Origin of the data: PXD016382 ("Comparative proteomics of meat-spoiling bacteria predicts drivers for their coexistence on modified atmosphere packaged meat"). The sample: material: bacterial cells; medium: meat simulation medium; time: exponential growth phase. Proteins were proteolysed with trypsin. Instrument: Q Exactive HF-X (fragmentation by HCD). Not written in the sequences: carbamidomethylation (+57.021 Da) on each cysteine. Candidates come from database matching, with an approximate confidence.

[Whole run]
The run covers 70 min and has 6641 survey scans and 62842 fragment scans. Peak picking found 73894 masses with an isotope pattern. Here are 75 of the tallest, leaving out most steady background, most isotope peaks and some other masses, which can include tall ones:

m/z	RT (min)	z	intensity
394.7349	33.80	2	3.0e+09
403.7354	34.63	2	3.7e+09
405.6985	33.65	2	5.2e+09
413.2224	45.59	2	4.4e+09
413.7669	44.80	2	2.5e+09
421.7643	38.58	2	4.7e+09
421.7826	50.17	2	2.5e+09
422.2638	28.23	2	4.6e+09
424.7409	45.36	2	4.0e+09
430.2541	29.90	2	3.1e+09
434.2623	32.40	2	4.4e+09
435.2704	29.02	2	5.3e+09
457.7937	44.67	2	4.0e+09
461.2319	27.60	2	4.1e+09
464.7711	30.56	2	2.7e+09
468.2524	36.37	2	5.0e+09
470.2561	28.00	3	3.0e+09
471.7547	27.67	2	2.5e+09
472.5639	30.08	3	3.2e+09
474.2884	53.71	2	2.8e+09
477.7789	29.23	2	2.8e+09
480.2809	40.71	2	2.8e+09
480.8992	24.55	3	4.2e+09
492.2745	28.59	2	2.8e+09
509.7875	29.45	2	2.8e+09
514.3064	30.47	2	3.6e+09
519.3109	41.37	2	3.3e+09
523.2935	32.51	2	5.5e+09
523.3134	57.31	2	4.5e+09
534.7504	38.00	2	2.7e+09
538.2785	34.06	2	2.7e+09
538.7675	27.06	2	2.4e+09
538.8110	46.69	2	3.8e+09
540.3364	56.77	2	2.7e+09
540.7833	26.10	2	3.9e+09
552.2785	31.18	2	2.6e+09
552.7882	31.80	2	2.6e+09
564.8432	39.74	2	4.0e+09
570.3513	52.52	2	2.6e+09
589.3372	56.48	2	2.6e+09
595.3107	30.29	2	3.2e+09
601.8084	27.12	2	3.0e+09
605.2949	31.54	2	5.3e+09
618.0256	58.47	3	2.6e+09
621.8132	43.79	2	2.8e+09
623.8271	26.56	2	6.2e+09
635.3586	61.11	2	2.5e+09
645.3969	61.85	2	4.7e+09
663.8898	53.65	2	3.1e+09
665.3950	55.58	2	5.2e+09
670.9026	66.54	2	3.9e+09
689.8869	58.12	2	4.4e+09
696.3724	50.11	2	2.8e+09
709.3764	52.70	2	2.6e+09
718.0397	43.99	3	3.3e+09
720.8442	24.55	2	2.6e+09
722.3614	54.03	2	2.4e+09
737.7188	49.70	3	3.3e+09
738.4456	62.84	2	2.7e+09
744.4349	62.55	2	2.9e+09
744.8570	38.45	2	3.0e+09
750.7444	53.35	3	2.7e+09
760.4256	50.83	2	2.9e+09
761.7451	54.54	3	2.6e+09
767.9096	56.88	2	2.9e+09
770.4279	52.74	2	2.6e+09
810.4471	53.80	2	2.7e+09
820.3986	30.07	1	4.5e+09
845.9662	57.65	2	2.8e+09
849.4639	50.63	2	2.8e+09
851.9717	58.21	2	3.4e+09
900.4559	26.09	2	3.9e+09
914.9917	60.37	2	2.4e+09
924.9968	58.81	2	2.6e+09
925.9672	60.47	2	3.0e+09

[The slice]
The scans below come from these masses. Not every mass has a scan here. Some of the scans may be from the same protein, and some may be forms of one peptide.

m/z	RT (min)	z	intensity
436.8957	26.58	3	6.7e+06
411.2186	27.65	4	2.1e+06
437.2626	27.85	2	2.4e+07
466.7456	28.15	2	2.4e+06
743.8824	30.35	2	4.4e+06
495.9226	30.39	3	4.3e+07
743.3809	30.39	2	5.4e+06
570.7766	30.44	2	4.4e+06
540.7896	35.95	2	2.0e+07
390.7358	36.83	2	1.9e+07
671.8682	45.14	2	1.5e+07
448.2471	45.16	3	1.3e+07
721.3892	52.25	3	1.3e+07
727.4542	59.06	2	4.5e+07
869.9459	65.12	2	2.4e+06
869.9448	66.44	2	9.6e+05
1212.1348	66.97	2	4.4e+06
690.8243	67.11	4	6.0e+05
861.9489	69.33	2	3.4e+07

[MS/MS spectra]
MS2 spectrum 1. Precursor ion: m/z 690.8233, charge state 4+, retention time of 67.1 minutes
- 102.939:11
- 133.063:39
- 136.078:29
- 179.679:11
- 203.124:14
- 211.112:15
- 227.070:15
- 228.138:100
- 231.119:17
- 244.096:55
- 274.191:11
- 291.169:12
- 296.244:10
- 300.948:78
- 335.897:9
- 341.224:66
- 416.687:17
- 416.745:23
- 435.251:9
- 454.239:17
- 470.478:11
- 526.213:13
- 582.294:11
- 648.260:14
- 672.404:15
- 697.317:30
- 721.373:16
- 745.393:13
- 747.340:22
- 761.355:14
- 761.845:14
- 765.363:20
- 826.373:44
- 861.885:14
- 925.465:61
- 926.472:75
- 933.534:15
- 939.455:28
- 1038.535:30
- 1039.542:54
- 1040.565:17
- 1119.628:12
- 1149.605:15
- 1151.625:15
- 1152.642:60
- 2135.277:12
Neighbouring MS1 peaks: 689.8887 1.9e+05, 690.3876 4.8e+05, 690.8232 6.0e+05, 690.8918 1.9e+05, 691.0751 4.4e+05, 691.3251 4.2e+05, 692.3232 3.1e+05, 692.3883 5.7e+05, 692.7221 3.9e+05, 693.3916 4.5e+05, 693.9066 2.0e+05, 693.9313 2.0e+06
Proposed peptide: none found

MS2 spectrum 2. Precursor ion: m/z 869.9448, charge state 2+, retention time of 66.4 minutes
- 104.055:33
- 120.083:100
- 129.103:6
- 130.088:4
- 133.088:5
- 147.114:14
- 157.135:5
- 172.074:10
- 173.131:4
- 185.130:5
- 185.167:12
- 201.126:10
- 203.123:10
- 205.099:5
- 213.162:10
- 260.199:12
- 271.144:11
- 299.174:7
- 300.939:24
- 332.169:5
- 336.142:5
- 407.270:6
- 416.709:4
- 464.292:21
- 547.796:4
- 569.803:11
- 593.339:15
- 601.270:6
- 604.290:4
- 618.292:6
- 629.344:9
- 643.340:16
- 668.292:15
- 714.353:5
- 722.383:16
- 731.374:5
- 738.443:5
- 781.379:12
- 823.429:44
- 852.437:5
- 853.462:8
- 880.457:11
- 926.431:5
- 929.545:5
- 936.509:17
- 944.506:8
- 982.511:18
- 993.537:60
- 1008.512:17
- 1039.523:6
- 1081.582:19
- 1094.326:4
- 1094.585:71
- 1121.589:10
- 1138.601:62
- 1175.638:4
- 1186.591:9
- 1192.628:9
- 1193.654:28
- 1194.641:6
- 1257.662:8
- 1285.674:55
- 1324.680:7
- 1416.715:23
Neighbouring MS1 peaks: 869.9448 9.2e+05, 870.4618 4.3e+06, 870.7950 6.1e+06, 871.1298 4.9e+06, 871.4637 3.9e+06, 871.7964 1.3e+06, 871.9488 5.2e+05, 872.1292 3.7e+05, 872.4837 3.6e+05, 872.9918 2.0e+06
Proposed peptide: GNVFEAIQVLSQM[Oxidation]MR, 55% / GNVFEAIQVLSQMM[Oxidation]R, 40%
Fragment annotation for the leading candidate: M immonium at 104.055, F immonium at 120.083, b2 at 172.074, b3 at 271.144, b6-NH3 at 601.270, y5-CH4SO at 604.290, b6 at 618.292, y5 at 668.292, b7-NH3 at 714.353, b7 at 731.374, y6 at 781.379, y7 at 880.457, y8-CH4SO at 944.506, y8 at 1008.512, y9 at 1121.589, y10 at 1192.628, b13-NH3 at 1416.715
Probable second peptide in the scan: VLFAGHLDEVGFMVTGITEEGFLK/3 at m/z 870.46, with y1 at 147.114, b2 at 213.162, y2 at 260.199, y3 at 407.270, y4 at 464.292, y5 at 593.339, y6 at 722.383, y7 at 823.429, b8 at 853.462, y8 at 936.509, b9 at 982.511, y9 at 993.537, b10 at 1081.582, y10 at 1094.585, b11 at 1138.601, y11 at 1193.654, b12 at 1285.674

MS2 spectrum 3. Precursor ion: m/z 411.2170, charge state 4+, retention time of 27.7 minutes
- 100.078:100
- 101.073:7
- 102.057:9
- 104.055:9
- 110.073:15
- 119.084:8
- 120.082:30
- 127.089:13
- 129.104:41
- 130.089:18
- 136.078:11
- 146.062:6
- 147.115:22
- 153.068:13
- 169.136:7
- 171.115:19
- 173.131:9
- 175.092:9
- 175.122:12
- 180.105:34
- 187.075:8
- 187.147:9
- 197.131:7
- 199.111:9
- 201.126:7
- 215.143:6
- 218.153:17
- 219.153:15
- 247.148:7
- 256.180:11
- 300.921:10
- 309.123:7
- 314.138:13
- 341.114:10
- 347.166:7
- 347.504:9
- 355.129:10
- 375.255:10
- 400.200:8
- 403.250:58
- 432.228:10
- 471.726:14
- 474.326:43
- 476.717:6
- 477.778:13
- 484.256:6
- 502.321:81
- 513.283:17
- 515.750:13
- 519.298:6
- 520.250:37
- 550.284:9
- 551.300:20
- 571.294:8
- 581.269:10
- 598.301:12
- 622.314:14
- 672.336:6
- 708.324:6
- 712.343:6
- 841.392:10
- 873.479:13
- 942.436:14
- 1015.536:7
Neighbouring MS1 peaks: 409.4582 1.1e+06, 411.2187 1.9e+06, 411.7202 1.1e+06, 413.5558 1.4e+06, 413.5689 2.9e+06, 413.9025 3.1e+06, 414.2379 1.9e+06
Proposed peptide: RVFVTPTENNHEAK, 90%
Fragment annotation: E immonium at 102.057, H immonium at 110.073, F immonium at 120.082, y1-H2O at 129.104, y1-NH3 at 130.089, y1 at 147.115, y2-NH3 at 201.126, y2 at 218.153, b2 at 256.180, y9 3+ at 347.166, a3 at 375.255, b3 at 403.250, y8 2+ at 471.726, a4 at 474.326, y4 at 484.256, b4 at 502.321, y9 2+ at 520.250, b10-NH3 2+ at 571.294, y5-NH3 at 581.269, y5 at 598.301, y6 at 712.343, y7 at 841.392, y8 at 942.436

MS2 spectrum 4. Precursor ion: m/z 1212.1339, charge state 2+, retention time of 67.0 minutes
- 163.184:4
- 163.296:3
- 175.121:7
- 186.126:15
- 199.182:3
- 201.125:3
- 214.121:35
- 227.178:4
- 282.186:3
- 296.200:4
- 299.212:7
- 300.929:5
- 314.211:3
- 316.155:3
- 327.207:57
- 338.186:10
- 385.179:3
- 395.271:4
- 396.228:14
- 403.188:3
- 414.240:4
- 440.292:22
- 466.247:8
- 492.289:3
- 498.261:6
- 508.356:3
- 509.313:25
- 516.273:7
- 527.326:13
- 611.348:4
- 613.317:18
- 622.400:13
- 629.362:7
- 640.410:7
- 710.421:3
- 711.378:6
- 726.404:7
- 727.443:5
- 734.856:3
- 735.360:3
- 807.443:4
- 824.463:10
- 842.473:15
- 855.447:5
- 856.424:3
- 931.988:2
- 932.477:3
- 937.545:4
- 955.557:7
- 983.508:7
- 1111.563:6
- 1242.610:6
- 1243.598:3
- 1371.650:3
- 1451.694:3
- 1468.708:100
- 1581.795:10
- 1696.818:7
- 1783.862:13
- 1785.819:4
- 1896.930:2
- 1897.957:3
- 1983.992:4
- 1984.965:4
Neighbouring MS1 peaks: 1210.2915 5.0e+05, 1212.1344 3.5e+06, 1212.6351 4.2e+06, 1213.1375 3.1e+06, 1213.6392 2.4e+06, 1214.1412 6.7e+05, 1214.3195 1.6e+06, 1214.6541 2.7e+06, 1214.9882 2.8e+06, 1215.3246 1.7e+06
Proposed peptide: NVLLSLSDIPEMQQEIFQYR, 99%
Fragment annotation: y1 at 175.121, a2 at 186.126, internal LL-CO at 199.182, internal LS at 201.125, b2 at 214.121, internal LL at 227.178, internal LLS-H2O at 296.200, a3 at 299.212, internal LLS at 314.211, internal LSD at 316.155, b3 at 327.207, y2 at 338.186, internal SLSD at 403.188, b4 at 440.292, y3 at 466.247, b5-H2O at 509.313, b5 at 527.326, y4 at 613.317, b6-H2O at 622.400, b6 at 640.410, b7-NH3 at 710.421, y5 at 726.404, b7 at 727.443, y11 2+ at 734.856, y11 2+ iso1 at 735.360, b8-H2O at 824.463, b8 at 842.473, y6 at 855.447, b9-H2O at 937.545, b9 at 955.557, y7 at 983.508, y8 at 1111.563, y9 at 1242.610, y10 at 1371.650, y11 at 1468.708, y12 at 1581.795, y13 at 1696.818, y14 at 1783.862, y15 at 1896.930

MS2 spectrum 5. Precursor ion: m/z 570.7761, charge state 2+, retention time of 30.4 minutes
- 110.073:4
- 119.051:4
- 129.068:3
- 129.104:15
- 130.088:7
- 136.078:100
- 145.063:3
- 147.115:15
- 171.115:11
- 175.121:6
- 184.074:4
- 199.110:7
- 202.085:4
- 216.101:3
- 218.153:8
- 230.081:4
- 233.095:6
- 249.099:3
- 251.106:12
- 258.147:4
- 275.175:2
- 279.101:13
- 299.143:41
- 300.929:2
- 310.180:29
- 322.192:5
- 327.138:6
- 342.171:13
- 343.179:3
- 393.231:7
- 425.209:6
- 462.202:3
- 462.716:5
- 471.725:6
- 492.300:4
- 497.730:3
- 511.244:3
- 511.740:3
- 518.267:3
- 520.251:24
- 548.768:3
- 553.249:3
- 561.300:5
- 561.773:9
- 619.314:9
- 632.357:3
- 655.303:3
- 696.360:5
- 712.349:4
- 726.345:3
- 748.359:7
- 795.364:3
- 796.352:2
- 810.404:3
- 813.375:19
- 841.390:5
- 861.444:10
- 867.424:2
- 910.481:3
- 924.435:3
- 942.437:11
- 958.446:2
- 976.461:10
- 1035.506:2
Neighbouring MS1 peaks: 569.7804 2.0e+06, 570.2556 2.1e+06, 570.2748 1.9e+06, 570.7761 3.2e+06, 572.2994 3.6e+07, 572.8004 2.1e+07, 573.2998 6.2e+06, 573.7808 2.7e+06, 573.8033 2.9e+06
Relative to scan 3, this peptide measures about 501.30 Da lighter. The peaks in common include that scan's y1, y2, y6, y7, y8, y8 2+ and y9 2+.
Proposed peptide: TPTENNHEAK, 99%
Fragment annotation: H immonium at 110.073, y1-H2O at 129.104, y1-NH3 at 130.088, y1 at 147.115, a2 at 171.115, b2 at 199.110, y2 at 218.153, b8 2+ at 462.202, y8-H2O 2+ at 462.716, y8 2+ at 471.725, y9-H2O 2+ at 511.244, y9-NH3 2+ at 511.740, y9 2+ at 520.251, precursor-H2O 2+ at 561.773, y6 at 712.349, y7 at 841.390, y8-H2O at 924.435, y8 at 942.437

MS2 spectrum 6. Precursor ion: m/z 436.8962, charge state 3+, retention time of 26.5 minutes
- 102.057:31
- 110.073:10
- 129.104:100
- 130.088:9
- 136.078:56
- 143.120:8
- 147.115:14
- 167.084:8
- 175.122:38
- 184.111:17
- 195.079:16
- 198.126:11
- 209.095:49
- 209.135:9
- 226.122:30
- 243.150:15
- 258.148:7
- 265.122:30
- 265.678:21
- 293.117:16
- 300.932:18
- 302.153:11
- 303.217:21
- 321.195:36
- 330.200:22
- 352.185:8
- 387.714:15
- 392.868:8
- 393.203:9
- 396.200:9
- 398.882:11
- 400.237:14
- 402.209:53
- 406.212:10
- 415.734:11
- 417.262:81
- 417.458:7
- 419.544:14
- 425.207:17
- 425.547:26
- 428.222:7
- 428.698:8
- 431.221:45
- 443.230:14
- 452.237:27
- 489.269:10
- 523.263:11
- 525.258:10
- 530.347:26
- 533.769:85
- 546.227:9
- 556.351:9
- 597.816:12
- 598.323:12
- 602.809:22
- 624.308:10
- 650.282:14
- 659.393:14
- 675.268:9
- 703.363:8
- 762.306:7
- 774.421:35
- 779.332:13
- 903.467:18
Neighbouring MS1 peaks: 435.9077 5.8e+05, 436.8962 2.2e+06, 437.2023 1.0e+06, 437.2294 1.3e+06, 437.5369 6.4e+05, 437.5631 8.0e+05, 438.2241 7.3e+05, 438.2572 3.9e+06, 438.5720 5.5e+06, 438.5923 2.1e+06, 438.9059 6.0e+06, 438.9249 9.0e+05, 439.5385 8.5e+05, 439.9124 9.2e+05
Proposed peptide: NKYEDEINKR, 99%
Fragment annotation: E immonium at 102.057, Y immonium at 136.078, y1 at 175.122, y3 2+ at 209.135, b2-NH3 at 226.122, b2 at 243.150, internal YE-CO at 265.122, y4 2+ at 265.678, internal YE at 293.117, y2 at 303.217, y5-H2O 2+ at 321.195, y5 2+ at 330.200, y6 2+ at 387.714, y9 3+ at 398.882, y3-NH3 at 400.237, b3 at 406.212, y3 at 417.262, precursor-NH3 3+ at 431.221, y7-H2O 2+ at 443.230, y7 2+ at 452.237, y8-NH3 2+ at 525.258, y4 at 530.347, y8 2+ at 533.769, y9 2+ at 597.816, y9 2+ iso1 at 598.323, b5 at 650.282, y5 at 659.393, b6-NH3 at 762.306, y6 at 774.421, b6 at 779.332, y7 at 903.467

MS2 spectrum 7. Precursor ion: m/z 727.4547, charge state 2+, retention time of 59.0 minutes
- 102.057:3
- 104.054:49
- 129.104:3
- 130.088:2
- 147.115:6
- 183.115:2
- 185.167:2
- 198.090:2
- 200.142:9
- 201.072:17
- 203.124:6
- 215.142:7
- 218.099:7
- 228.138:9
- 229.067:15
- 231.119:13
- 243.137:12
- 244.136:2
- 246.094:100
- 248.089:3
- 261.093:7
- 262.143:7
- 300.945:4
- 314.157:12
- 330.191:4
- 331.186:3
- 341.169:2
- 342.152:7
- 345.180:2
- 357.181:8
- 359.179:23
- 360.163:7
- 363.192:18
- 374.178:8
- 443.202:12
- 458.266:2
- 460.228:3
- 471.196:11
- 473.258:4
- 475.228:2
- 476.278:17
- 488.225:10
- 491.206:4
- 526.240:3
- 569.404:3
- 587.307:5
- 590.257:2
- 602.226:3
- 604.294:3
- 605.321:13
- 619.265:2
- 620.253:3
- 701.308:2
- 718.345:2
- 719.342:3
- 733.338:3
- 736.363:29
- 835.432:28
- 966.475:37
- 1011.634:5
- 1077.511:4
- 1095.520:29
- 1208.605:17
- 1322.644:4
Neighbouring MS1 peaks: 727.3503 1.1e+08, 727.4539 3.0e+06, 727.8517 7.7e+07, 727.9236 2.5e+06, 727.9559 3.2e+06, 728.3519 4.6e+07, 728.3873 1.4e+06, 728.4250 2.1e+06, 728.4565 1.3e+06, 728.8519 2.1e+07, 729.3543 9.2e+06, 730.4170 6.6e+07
Proposed peptide: MVVIGGGTGLPVILK, 90%
Fragment annotation: M immonium at 104.054, y1-H2O at 129.104, y1-NH3 at 130.088, y1 at 147.115, a2 at 203.124, b2 at 231.119, b3 at 330.191, y5 at 569.404, y11 at 1011.634
Probable second peptide in the scan: MNLEMVMELTDK/2 at m/z 727.35, with b2 at 246.094, y2 at 262.143, b3 at 359.179, y3 at 363.192, y4 at 476.278, b4 at 488.225, y5 at 605.321, b5 at 619.265, y6 at 736.363, y7 at 835.432, y8 at 966.475, y9 at 1095.520, y10 at 1208.605, y11 at 1322.644

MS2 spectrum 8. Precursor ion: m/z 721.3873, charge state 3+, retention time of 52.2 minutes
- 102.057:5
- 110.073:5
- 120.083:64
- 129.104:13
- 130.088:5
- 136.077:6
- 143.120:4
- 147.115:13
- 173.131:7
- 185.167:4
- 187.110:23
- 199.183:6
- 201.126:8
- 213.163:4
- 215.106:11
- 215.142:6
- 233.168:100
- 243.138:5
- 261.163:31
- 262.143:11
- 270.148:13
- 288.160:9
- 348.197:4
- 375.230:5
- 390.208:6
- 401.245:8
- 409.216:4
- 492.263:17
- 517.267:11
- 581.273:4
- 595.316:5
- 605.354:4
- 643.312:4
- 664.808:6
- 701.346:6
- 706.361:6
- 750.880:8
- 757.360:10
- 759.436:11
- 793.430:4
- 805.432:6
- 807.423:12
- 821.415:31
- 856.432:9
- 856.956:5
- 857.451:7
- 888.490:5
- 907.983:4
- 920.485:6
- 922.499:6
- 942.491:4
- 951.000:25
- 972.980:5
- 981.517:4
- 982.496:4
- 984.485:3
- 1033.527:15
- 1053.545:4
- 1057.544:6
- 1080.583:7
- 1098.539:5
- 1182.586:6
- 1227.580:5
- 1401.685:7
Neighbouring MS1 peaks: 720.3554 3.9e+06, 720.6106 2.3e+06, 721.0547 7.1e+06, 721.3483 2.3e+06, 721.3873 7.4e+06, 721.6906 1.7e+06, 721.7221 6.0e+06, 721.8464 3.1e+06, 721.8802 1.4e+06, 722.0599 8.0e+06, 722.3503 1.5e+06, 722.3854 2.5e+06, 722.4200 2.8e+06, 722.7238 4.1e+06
Proposed peptide: FISTVLVNTEHVPEGYLDK with an M+1 precursor, 99%
Fragment annotation: E immonium at 102.057, H immonium at 110.073, F immonium at 120.083, y1-H2O at 129.104, y1-NH3 at 130.088, Y immonium at 136.077, y1 at 147.115, internal IS-CO at 173.131, internal VL-CO at 185.167, internal IS at 201.126, internal VL at 213.163, a2 at 233.168, b2 at 261.163, y2 at 262.143, internal STV-H2O at 270.148, internal STV at 288.160, b3 at 348.197, y3 at 375.230, internal ISTV at 401.245, y5 at 595.316, y12 2+ at 701.346, y13 2+ at 750.880, y14 2+ at 807.423, y7 at 821.415, y15 2+ at 856.956, y15 2+ iso1 at 857.451, y8 at 920.485, y17-NH3 2+ at 942.491, y17 2+ at 951.000, y9 at 1057.544, y12 at 1401.685

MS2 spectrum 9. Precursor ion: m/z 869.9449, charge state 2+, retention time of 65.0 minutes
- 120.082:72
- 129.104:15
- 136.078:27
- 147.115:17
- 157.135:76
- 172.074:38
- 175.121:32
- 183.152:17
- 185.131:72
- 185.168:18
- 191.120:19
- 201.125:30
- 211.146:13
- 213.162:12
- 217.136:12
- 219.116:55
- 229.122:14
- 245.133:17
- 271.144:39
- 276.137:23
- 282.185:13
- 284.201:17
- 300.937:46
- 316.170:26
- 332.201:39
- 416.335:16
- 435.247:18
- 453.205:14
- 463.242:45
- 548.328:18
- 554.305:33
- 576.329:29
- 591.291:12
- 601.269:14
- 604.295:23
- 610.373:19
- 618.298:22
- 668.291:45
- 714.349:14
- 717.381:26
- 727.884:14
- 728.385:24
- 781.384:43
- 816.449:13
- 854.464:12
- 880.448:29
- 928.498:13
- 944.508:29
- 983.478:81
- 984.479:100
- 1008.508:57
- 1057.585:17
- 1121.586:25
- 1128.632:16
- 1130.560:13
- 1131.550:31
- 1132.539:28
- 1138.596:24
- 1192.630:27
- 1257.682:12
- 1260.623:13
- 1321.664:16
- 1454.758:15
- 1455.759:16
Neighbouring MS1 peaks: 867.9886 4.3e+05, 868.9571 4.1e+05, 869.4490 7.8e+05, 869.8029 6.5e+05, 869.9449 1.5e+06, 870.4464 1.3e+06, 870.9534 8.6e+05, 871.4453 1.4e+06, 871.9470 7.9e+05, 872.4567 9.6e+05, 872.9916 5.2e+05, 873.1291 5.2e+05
Proposed peptide: GNVFEAIQVLSQMM[Oxidation]R, 50% / GNVFEAIQVLSQM[Oxidation]MR, 45%
Fragment annotation for the leading candidate: F immonium at 120.082, b2 at 172.074, y1 at 175.121, b3 at 271.144, y3 at 453.205, b6-NH3 at 601.269, y5-CH4SO at 604.295, b6 at 618.298, y5 at 668.291, b7-NH3 at 714.349, y6-CH4SO at 717.381, y6 at 781.384, y7-CH4SO at 816.449, y7 at 880.448, y8-CH4SO at 944.508, y8 at 1008.508, y9 at 1121.586, y10-CH4SO at 1128.632, y10 at 1192.630, y11-CH4SO at 1257.682, y11 at 1321.664

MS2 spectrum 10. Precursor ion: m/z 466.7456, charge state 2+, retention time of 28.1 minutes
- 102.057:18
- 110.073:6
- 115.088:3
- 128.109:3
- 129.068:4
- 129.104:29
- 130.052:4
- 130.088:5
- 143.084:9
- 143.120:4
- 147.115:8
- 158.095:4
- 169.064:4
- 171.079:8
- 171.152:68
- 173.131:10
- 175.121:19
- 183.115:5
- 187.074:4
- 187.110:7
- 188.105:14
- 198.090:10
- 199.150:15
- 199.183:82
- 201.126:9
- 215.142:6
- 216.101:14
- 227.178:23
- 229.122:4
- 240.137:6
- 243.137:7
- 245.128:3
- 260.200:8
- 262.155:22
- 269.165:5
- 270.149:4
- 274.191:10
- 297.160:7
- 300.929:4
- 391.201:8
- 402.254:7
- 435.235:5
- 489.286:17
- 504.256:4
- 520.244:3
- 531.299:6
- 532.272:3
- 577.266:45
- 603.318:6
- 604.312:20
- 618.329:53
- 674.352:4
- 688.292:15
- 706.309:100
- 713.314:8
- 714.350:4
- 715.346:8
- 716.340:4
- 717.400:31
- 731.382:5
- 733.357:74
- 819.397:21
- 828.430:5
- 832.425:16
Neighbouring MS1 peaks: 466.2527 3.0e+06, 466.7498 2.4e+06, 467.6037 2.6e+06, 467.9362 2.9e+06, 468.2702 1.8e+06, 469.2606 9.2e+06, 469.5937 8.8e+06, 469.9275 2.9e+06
Proposed peptide: LLEGEESR, 99%
Fragment annotation: E immonium at 102.057, y1-NH3 at 158.095, y1 at 175.121, a2 at 199.183, b2 at 227.178, y2-NH3 at 245.128, y2 at 262.155, y3 at 391.201, y4 at 520.244, y5 at 577.266, y6 at 706.309, y7 at 819.397
Probable second peptide in the scan: VVEDNLSR/2 at m/z 466.25, with y4 at 489.286, y5 at 604.312, y6 at 733.357, y7 at 832.425

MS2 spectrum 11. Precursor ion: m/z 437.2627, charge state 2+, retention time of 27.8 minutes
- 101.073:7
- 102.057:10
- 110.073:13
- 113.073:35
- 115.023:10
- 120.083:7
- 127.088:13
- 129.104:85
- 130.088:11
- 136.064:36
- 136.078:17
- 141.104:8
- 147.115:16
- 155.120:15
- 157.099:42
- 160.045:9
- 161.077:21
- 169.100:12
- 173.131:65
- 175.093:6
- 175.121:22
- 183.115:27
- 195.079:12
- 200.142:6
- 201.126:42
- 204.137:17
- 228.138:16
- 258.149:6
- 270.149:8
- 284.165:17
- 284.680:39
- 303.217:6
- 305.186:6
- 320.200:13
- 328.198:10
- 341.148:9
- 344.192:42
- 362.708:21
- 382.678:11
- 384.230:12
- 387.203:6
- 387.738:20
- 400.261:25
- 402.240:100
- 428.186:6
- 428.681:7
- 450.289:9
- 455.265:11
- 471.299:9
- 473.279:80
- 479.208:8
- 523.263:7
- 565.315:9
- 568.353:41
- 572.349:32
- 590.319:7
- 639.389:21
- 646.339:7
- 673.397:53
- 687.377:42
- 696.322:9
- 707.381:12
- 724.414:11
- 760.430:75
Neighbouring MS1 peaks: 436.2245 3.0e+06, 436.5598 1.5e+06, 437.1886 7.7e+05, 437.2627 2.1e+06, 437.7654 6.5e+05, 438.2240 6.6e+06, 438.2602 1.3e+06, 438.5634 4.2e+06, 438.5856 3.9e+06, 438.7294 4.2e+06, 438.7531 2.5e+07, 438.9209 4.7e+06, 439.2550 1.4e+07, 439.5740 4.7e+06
Proposed peptide: none found

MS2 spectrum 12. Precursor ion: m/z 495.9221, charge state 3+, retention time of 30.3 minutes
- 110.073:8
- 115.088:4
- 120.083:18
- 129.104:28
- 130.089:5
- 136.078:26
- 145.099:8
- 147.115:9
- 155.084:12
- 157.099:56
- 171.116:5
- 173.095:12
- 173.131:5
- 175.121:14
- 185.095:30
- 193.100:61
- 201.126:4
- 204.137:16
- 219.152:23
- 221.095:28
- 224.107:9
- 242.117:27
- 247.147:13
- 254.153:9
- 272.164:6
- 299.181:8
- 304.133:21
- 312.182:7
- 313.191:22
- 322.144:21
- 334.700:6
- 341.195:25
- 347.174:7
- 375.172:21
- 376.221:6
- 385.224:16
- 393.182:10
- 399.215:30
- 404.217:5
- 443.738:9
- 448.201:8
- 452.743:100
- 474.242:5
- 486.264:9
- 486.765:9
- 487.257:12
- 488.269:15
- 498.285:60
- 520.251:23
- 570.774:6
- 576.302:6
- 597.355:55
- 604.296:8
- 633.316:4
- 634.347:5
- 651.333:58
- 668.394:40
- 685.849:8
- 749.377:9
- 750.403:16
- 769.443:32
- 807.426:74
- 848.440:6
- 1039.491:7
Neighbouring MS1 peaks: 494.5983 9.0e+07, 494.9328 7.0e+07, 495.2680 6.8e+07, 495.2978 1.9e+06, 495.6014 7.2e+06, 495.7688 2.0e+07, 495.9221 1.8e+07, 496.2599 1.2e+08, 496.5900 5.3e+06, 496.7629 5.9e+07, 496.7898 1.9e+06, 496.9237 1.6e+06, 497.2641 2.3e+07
Proposed peptide: VFVTPTENNHEAK, 90%
Fragment annotation: H immonium at 110.073, F immonium at 120.083, y1-H2O at 129.104, y1-NH3 at 130.089, y1 at 147.115, y2-NH3 at 201.126, a2 at 219.152, b2 at 247.147, y9 2+ at 520.251, y10 2+ at 570.774, y9 at 1039.491
Probable second peptide in the scan: SPGVYFHGK/2 at m/z 496.26, with b2 at 185.095, y2 at 204.137, b3 at 242.117, y3 at 341.195, y4 at 488.269, y5 at 651.333, y6 at 750.403, y7 at 807.426

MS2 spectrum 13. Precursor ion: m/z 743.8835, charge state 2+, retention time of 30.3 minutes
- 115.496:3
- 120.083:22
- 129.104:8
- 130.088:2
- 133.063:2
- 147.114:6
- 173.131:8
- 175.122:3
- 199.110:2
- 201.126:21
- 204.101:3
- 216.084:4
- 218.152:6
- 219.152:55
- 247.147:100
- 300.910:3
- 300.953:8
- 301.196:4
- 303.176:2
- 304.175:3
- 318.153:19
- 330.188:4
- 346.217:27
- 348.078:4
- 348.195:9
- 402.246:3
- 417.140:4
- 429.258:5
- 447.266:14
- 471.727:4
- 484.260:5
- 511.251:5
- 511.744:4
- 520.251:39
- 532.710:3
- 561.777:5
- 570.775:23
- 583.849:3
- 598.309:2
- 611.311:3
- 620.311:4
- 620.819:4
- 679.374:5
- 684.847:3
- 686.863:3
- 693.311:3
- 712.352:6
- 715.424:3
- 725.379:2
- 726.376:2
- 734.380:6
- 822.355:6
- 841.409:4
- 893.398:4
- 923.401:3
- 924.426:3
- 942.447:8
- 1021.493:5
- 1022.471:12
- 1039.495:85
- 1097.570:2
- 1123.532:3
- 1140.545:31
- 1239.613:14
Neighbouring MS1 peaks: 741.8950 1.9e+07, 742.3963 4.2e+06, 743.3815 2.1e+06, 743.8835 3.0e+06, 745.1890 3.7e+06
Proposed peptide: VFVTPTENNHEAK with an M+1 precursor, 99%
Fragment annotation: F immonium at 120.083, y1-H2O at 129.104, y1-NH3 at 130.088, y1 at 147.114, internal TP at 199.110, y2-NH3 at 201.126, y2 at 218.152, a2 at 219.152, b2 at 247.147, internal FVT-H2O at 330.188, b3 at 346.217, internal FVT at 348.195, b4-H2O at 429.258, b4 at 447.266, y8 2+ at 471.727, y4 at 484.260, y9 2+ at 520.251, b10-NH3 2+ at 561.777, y10 2+ at 570.775, y11-H2O 2+ at 611.311, y11 2+ at 620.311, y12-H2O 2+ at 684.847, y6 at 712.352, precursor-H2O 2+ at 734.380, y8-H2O at 924.426, y8 at 942.447, y9-H2O at 1021.493, y9-NH3 at 1022.471, y9 at 1039.495, y10 at 1140.545, y11 at 1239.613

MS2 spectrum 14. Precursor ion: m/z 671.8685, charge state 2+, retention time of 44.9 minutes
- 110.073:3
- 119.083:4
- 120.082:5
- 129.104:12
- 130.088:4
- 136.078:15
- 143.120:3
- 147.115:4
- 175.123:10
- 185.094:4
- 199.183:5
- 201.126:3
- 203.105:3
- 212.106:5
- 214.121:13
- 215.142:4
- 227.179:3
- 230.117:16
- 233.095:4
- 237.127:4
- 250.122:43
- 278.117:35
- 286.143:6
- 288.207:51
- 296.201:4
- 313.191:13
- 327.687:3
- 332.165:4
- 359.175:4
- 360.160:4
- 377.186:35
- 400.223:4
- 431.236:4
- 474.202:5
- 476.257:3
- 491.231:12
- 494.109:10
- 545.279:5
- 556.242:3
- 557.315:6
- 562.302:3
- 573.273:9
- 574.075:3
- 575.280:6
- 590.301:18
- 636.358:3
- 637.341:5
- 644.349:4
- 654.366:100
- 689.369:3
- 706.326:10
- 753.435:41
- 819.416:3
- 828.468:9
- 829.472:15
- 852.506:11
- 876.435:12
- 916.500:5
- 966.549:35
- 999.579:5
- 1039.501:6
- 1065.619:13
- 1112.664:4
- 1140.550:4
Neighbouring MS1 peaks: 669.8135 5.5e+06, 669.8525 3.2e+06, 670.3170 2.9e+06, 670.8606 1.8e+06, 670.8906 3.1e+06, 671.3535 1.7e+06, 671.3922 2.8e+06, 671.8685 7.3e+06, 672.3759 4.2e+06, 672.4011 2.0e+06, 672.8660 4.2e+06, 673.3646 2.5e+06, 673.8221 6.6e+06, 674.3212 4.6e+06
Proposed peptide: NYVNVVPPGDIR, 99%
Fragment annotation: Y immonium at 136.078, y1 at 175.123, internal VN at 214.121, a2 at 250.122, b2 at 278.117, internal GDI at 286.143, y2 at 288.207, internal VVP at 296.201, internal VNV at 313.191, y6 2+ at 327.687, b3-H2O at 359.175, b3-NH3 at 360.160, b3 at 377.186, b4-NH3 at 474.202, internal YVNV at 476.257, b4 at 491.231, y5 at 557.315, a5 at 562.302, b5-NH3 at 573.273, b5 at 590.301, y6-H2O at 636.358, y6-NH3 at 637.341, y6 at 654.366, b6 at 689.369, y7 at 753.435, y8 at 852.506, y9 at 966.549, y10 at 1065.619

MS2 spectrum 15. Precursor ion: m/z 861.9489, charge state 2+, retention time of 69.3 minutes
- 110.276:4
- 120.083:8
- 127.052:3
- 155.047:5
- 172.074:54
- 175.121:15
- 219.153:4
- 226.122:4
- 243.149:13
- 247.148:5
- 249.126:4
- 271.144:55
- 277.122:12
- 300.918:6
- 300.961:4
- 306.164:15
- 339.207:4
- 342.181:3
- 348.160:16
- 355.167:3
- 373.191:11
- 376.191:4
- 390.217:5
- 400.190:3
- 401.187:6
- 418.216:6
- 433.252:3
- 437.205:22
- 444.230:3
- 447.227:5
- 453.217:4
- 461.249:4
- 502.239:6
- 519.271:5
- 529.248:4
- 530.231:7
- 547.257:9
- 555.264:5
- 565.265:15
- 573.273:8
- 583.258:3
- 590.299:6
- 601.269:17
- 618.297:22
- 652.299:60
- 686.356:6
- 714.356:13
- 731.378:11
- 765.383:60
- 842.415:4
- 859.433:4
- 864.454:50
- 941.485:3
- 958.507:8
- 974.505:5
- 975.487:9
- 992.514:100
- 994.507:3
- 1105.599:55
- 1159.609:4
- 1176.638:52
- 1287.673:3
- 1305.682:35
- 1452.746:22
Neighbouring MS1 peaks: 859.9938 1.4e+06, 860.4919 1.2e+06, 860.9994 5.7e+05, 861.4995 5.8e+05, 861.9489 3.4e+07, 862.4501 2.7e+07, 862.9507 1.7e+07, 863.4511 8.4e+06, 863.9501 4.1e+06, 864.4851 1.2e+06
Proposed peptide: GNVFEAIQVLSQMMR, 99%
Fragment annotation: F immonium at 120.083, b2-NH3 at 155.047, b2 at 172.074, y1 at 175.121, internal VF-CO at 219.153, a3 at 243.149, internal VF at 247.148, internal FE-CO at 249.126, b3 at 271.144, internal FE at 277.122, y2 at 306.164, internal FEA at 348.160, internal VFE at 376.191, a4 at 390.217, b4-NH3 at 401.187, b4 at 418.216, y3 at 437.205, internal VFEA at 447.227, internal FEAI at 461.249, b5-H2O at 529.248, b5-NH3 at 530.231, b5 at 547.257, y4 at 565.265, a6 at 590.299, b6-NH3 at 601.269, b6 at 618.297, y5 at 652.299, b7-NH3 at 714.356, b7 at 731.378, y6 at 765.383, b8-NH3 at 842.415, b8 at 859.433, y7 at 864.454, b9-NH3 at 941.485, b9 at 958.507, y8-H2O at 974.505, y8-NH3 at 975.487, y8 at 992.514, y9 at 1105.599, y10-NH3 at 1159.609, y10 at 1176.638, y11-H2O at 1287.673, y11 at 1305.682, y12 at 1452.746

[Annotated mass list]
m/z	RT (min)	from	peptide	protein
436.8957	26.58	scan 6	NKYEDEINKR	KRT1 of Homo sapiens (or a close relative), a contaminant
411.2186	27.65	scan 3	RVFVTPTENNHEAK	Putative gluconeogenesis factor (A0AAW9K2P0)
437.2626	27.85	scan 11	no label	-
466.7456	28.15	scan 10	LLEGEESR	KRT1 of Homo sapiens (or a close relative), a contaminant
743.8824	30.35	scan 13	VFVTPTENNHEAK with an M+1 precursor	Putative gluconeogenesis factor (A0AAW9K2P0)
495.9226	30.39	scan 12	VFVTPTENNHEAK	Putative gluconeogenesis factor (A0AAW9K2P0)
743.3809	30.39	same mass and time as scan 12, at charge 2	VFVTPTENNHEAK	Putative gluconeogenesis factor (A0AAW9K2P0)
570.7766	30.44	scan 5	TPTENNHEAK	Putative gluconeogenesis factor (A0AAW9K2P0)
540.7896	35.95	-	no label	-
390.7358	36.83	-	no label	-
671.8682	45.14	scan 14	NYVNVVPPGDIR	Putative gluconeogenesis factor (A0AAW9K2P0)
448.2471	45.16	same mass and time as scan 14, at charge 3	NYVNVVPPGDIR	Putative gluconeogenesis factor (A0AAW9K2P0)
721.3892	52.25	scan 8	FISTVLVNTEHVPEGYLDK with an M+1 precursor	Putative gluconeogenesis factor (A0AAW9K2P0)
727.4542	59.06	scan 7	MVVIGGGTGLPVILK	Putative gluconeogenesis factor (A0AAW9K2P0)
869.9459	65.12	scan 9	GNVFEAIQVLSQMM[Oxidation]R (site uncertain)	Putative gluconeogenesis factor (A0AAW9K2P0)
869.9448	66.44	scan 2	GNVFEAIQVLSQM[Oxidation]MR (site uncertain)	Putative gluconeogenesis factor (A0AAW9K2P0)
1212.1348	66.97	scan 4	NVLLSLSDIPEMQQEIFQYR	Putative gluconeogenesis factor (A0AAW9K2P0)
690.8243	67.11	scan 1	no label	-
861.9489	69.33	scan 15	GNVFEAIQVLSQMMR	Putative gluconeogenesis factor (A0AAW9K2P0)

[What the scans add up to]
- Scans 2, 3, 4, 5, 7, 8, 9, 12, 13, 14 and 15: 8 peptides of Putative gluconeogenesis factor (RAK27_08760, A0AAW9K2P0). These scans cover residues 12-26, 53-84, 110-124, 164-177 and 256-274 of its 331 residues.
- Scans 6 and 10: 2 peptides of Keratin, type II cytoskeletal 1 (KRT1, P04264, Homo sapiens), a common contaminant. These scans cover residues 268-277 and 485-492 of its 644 residues.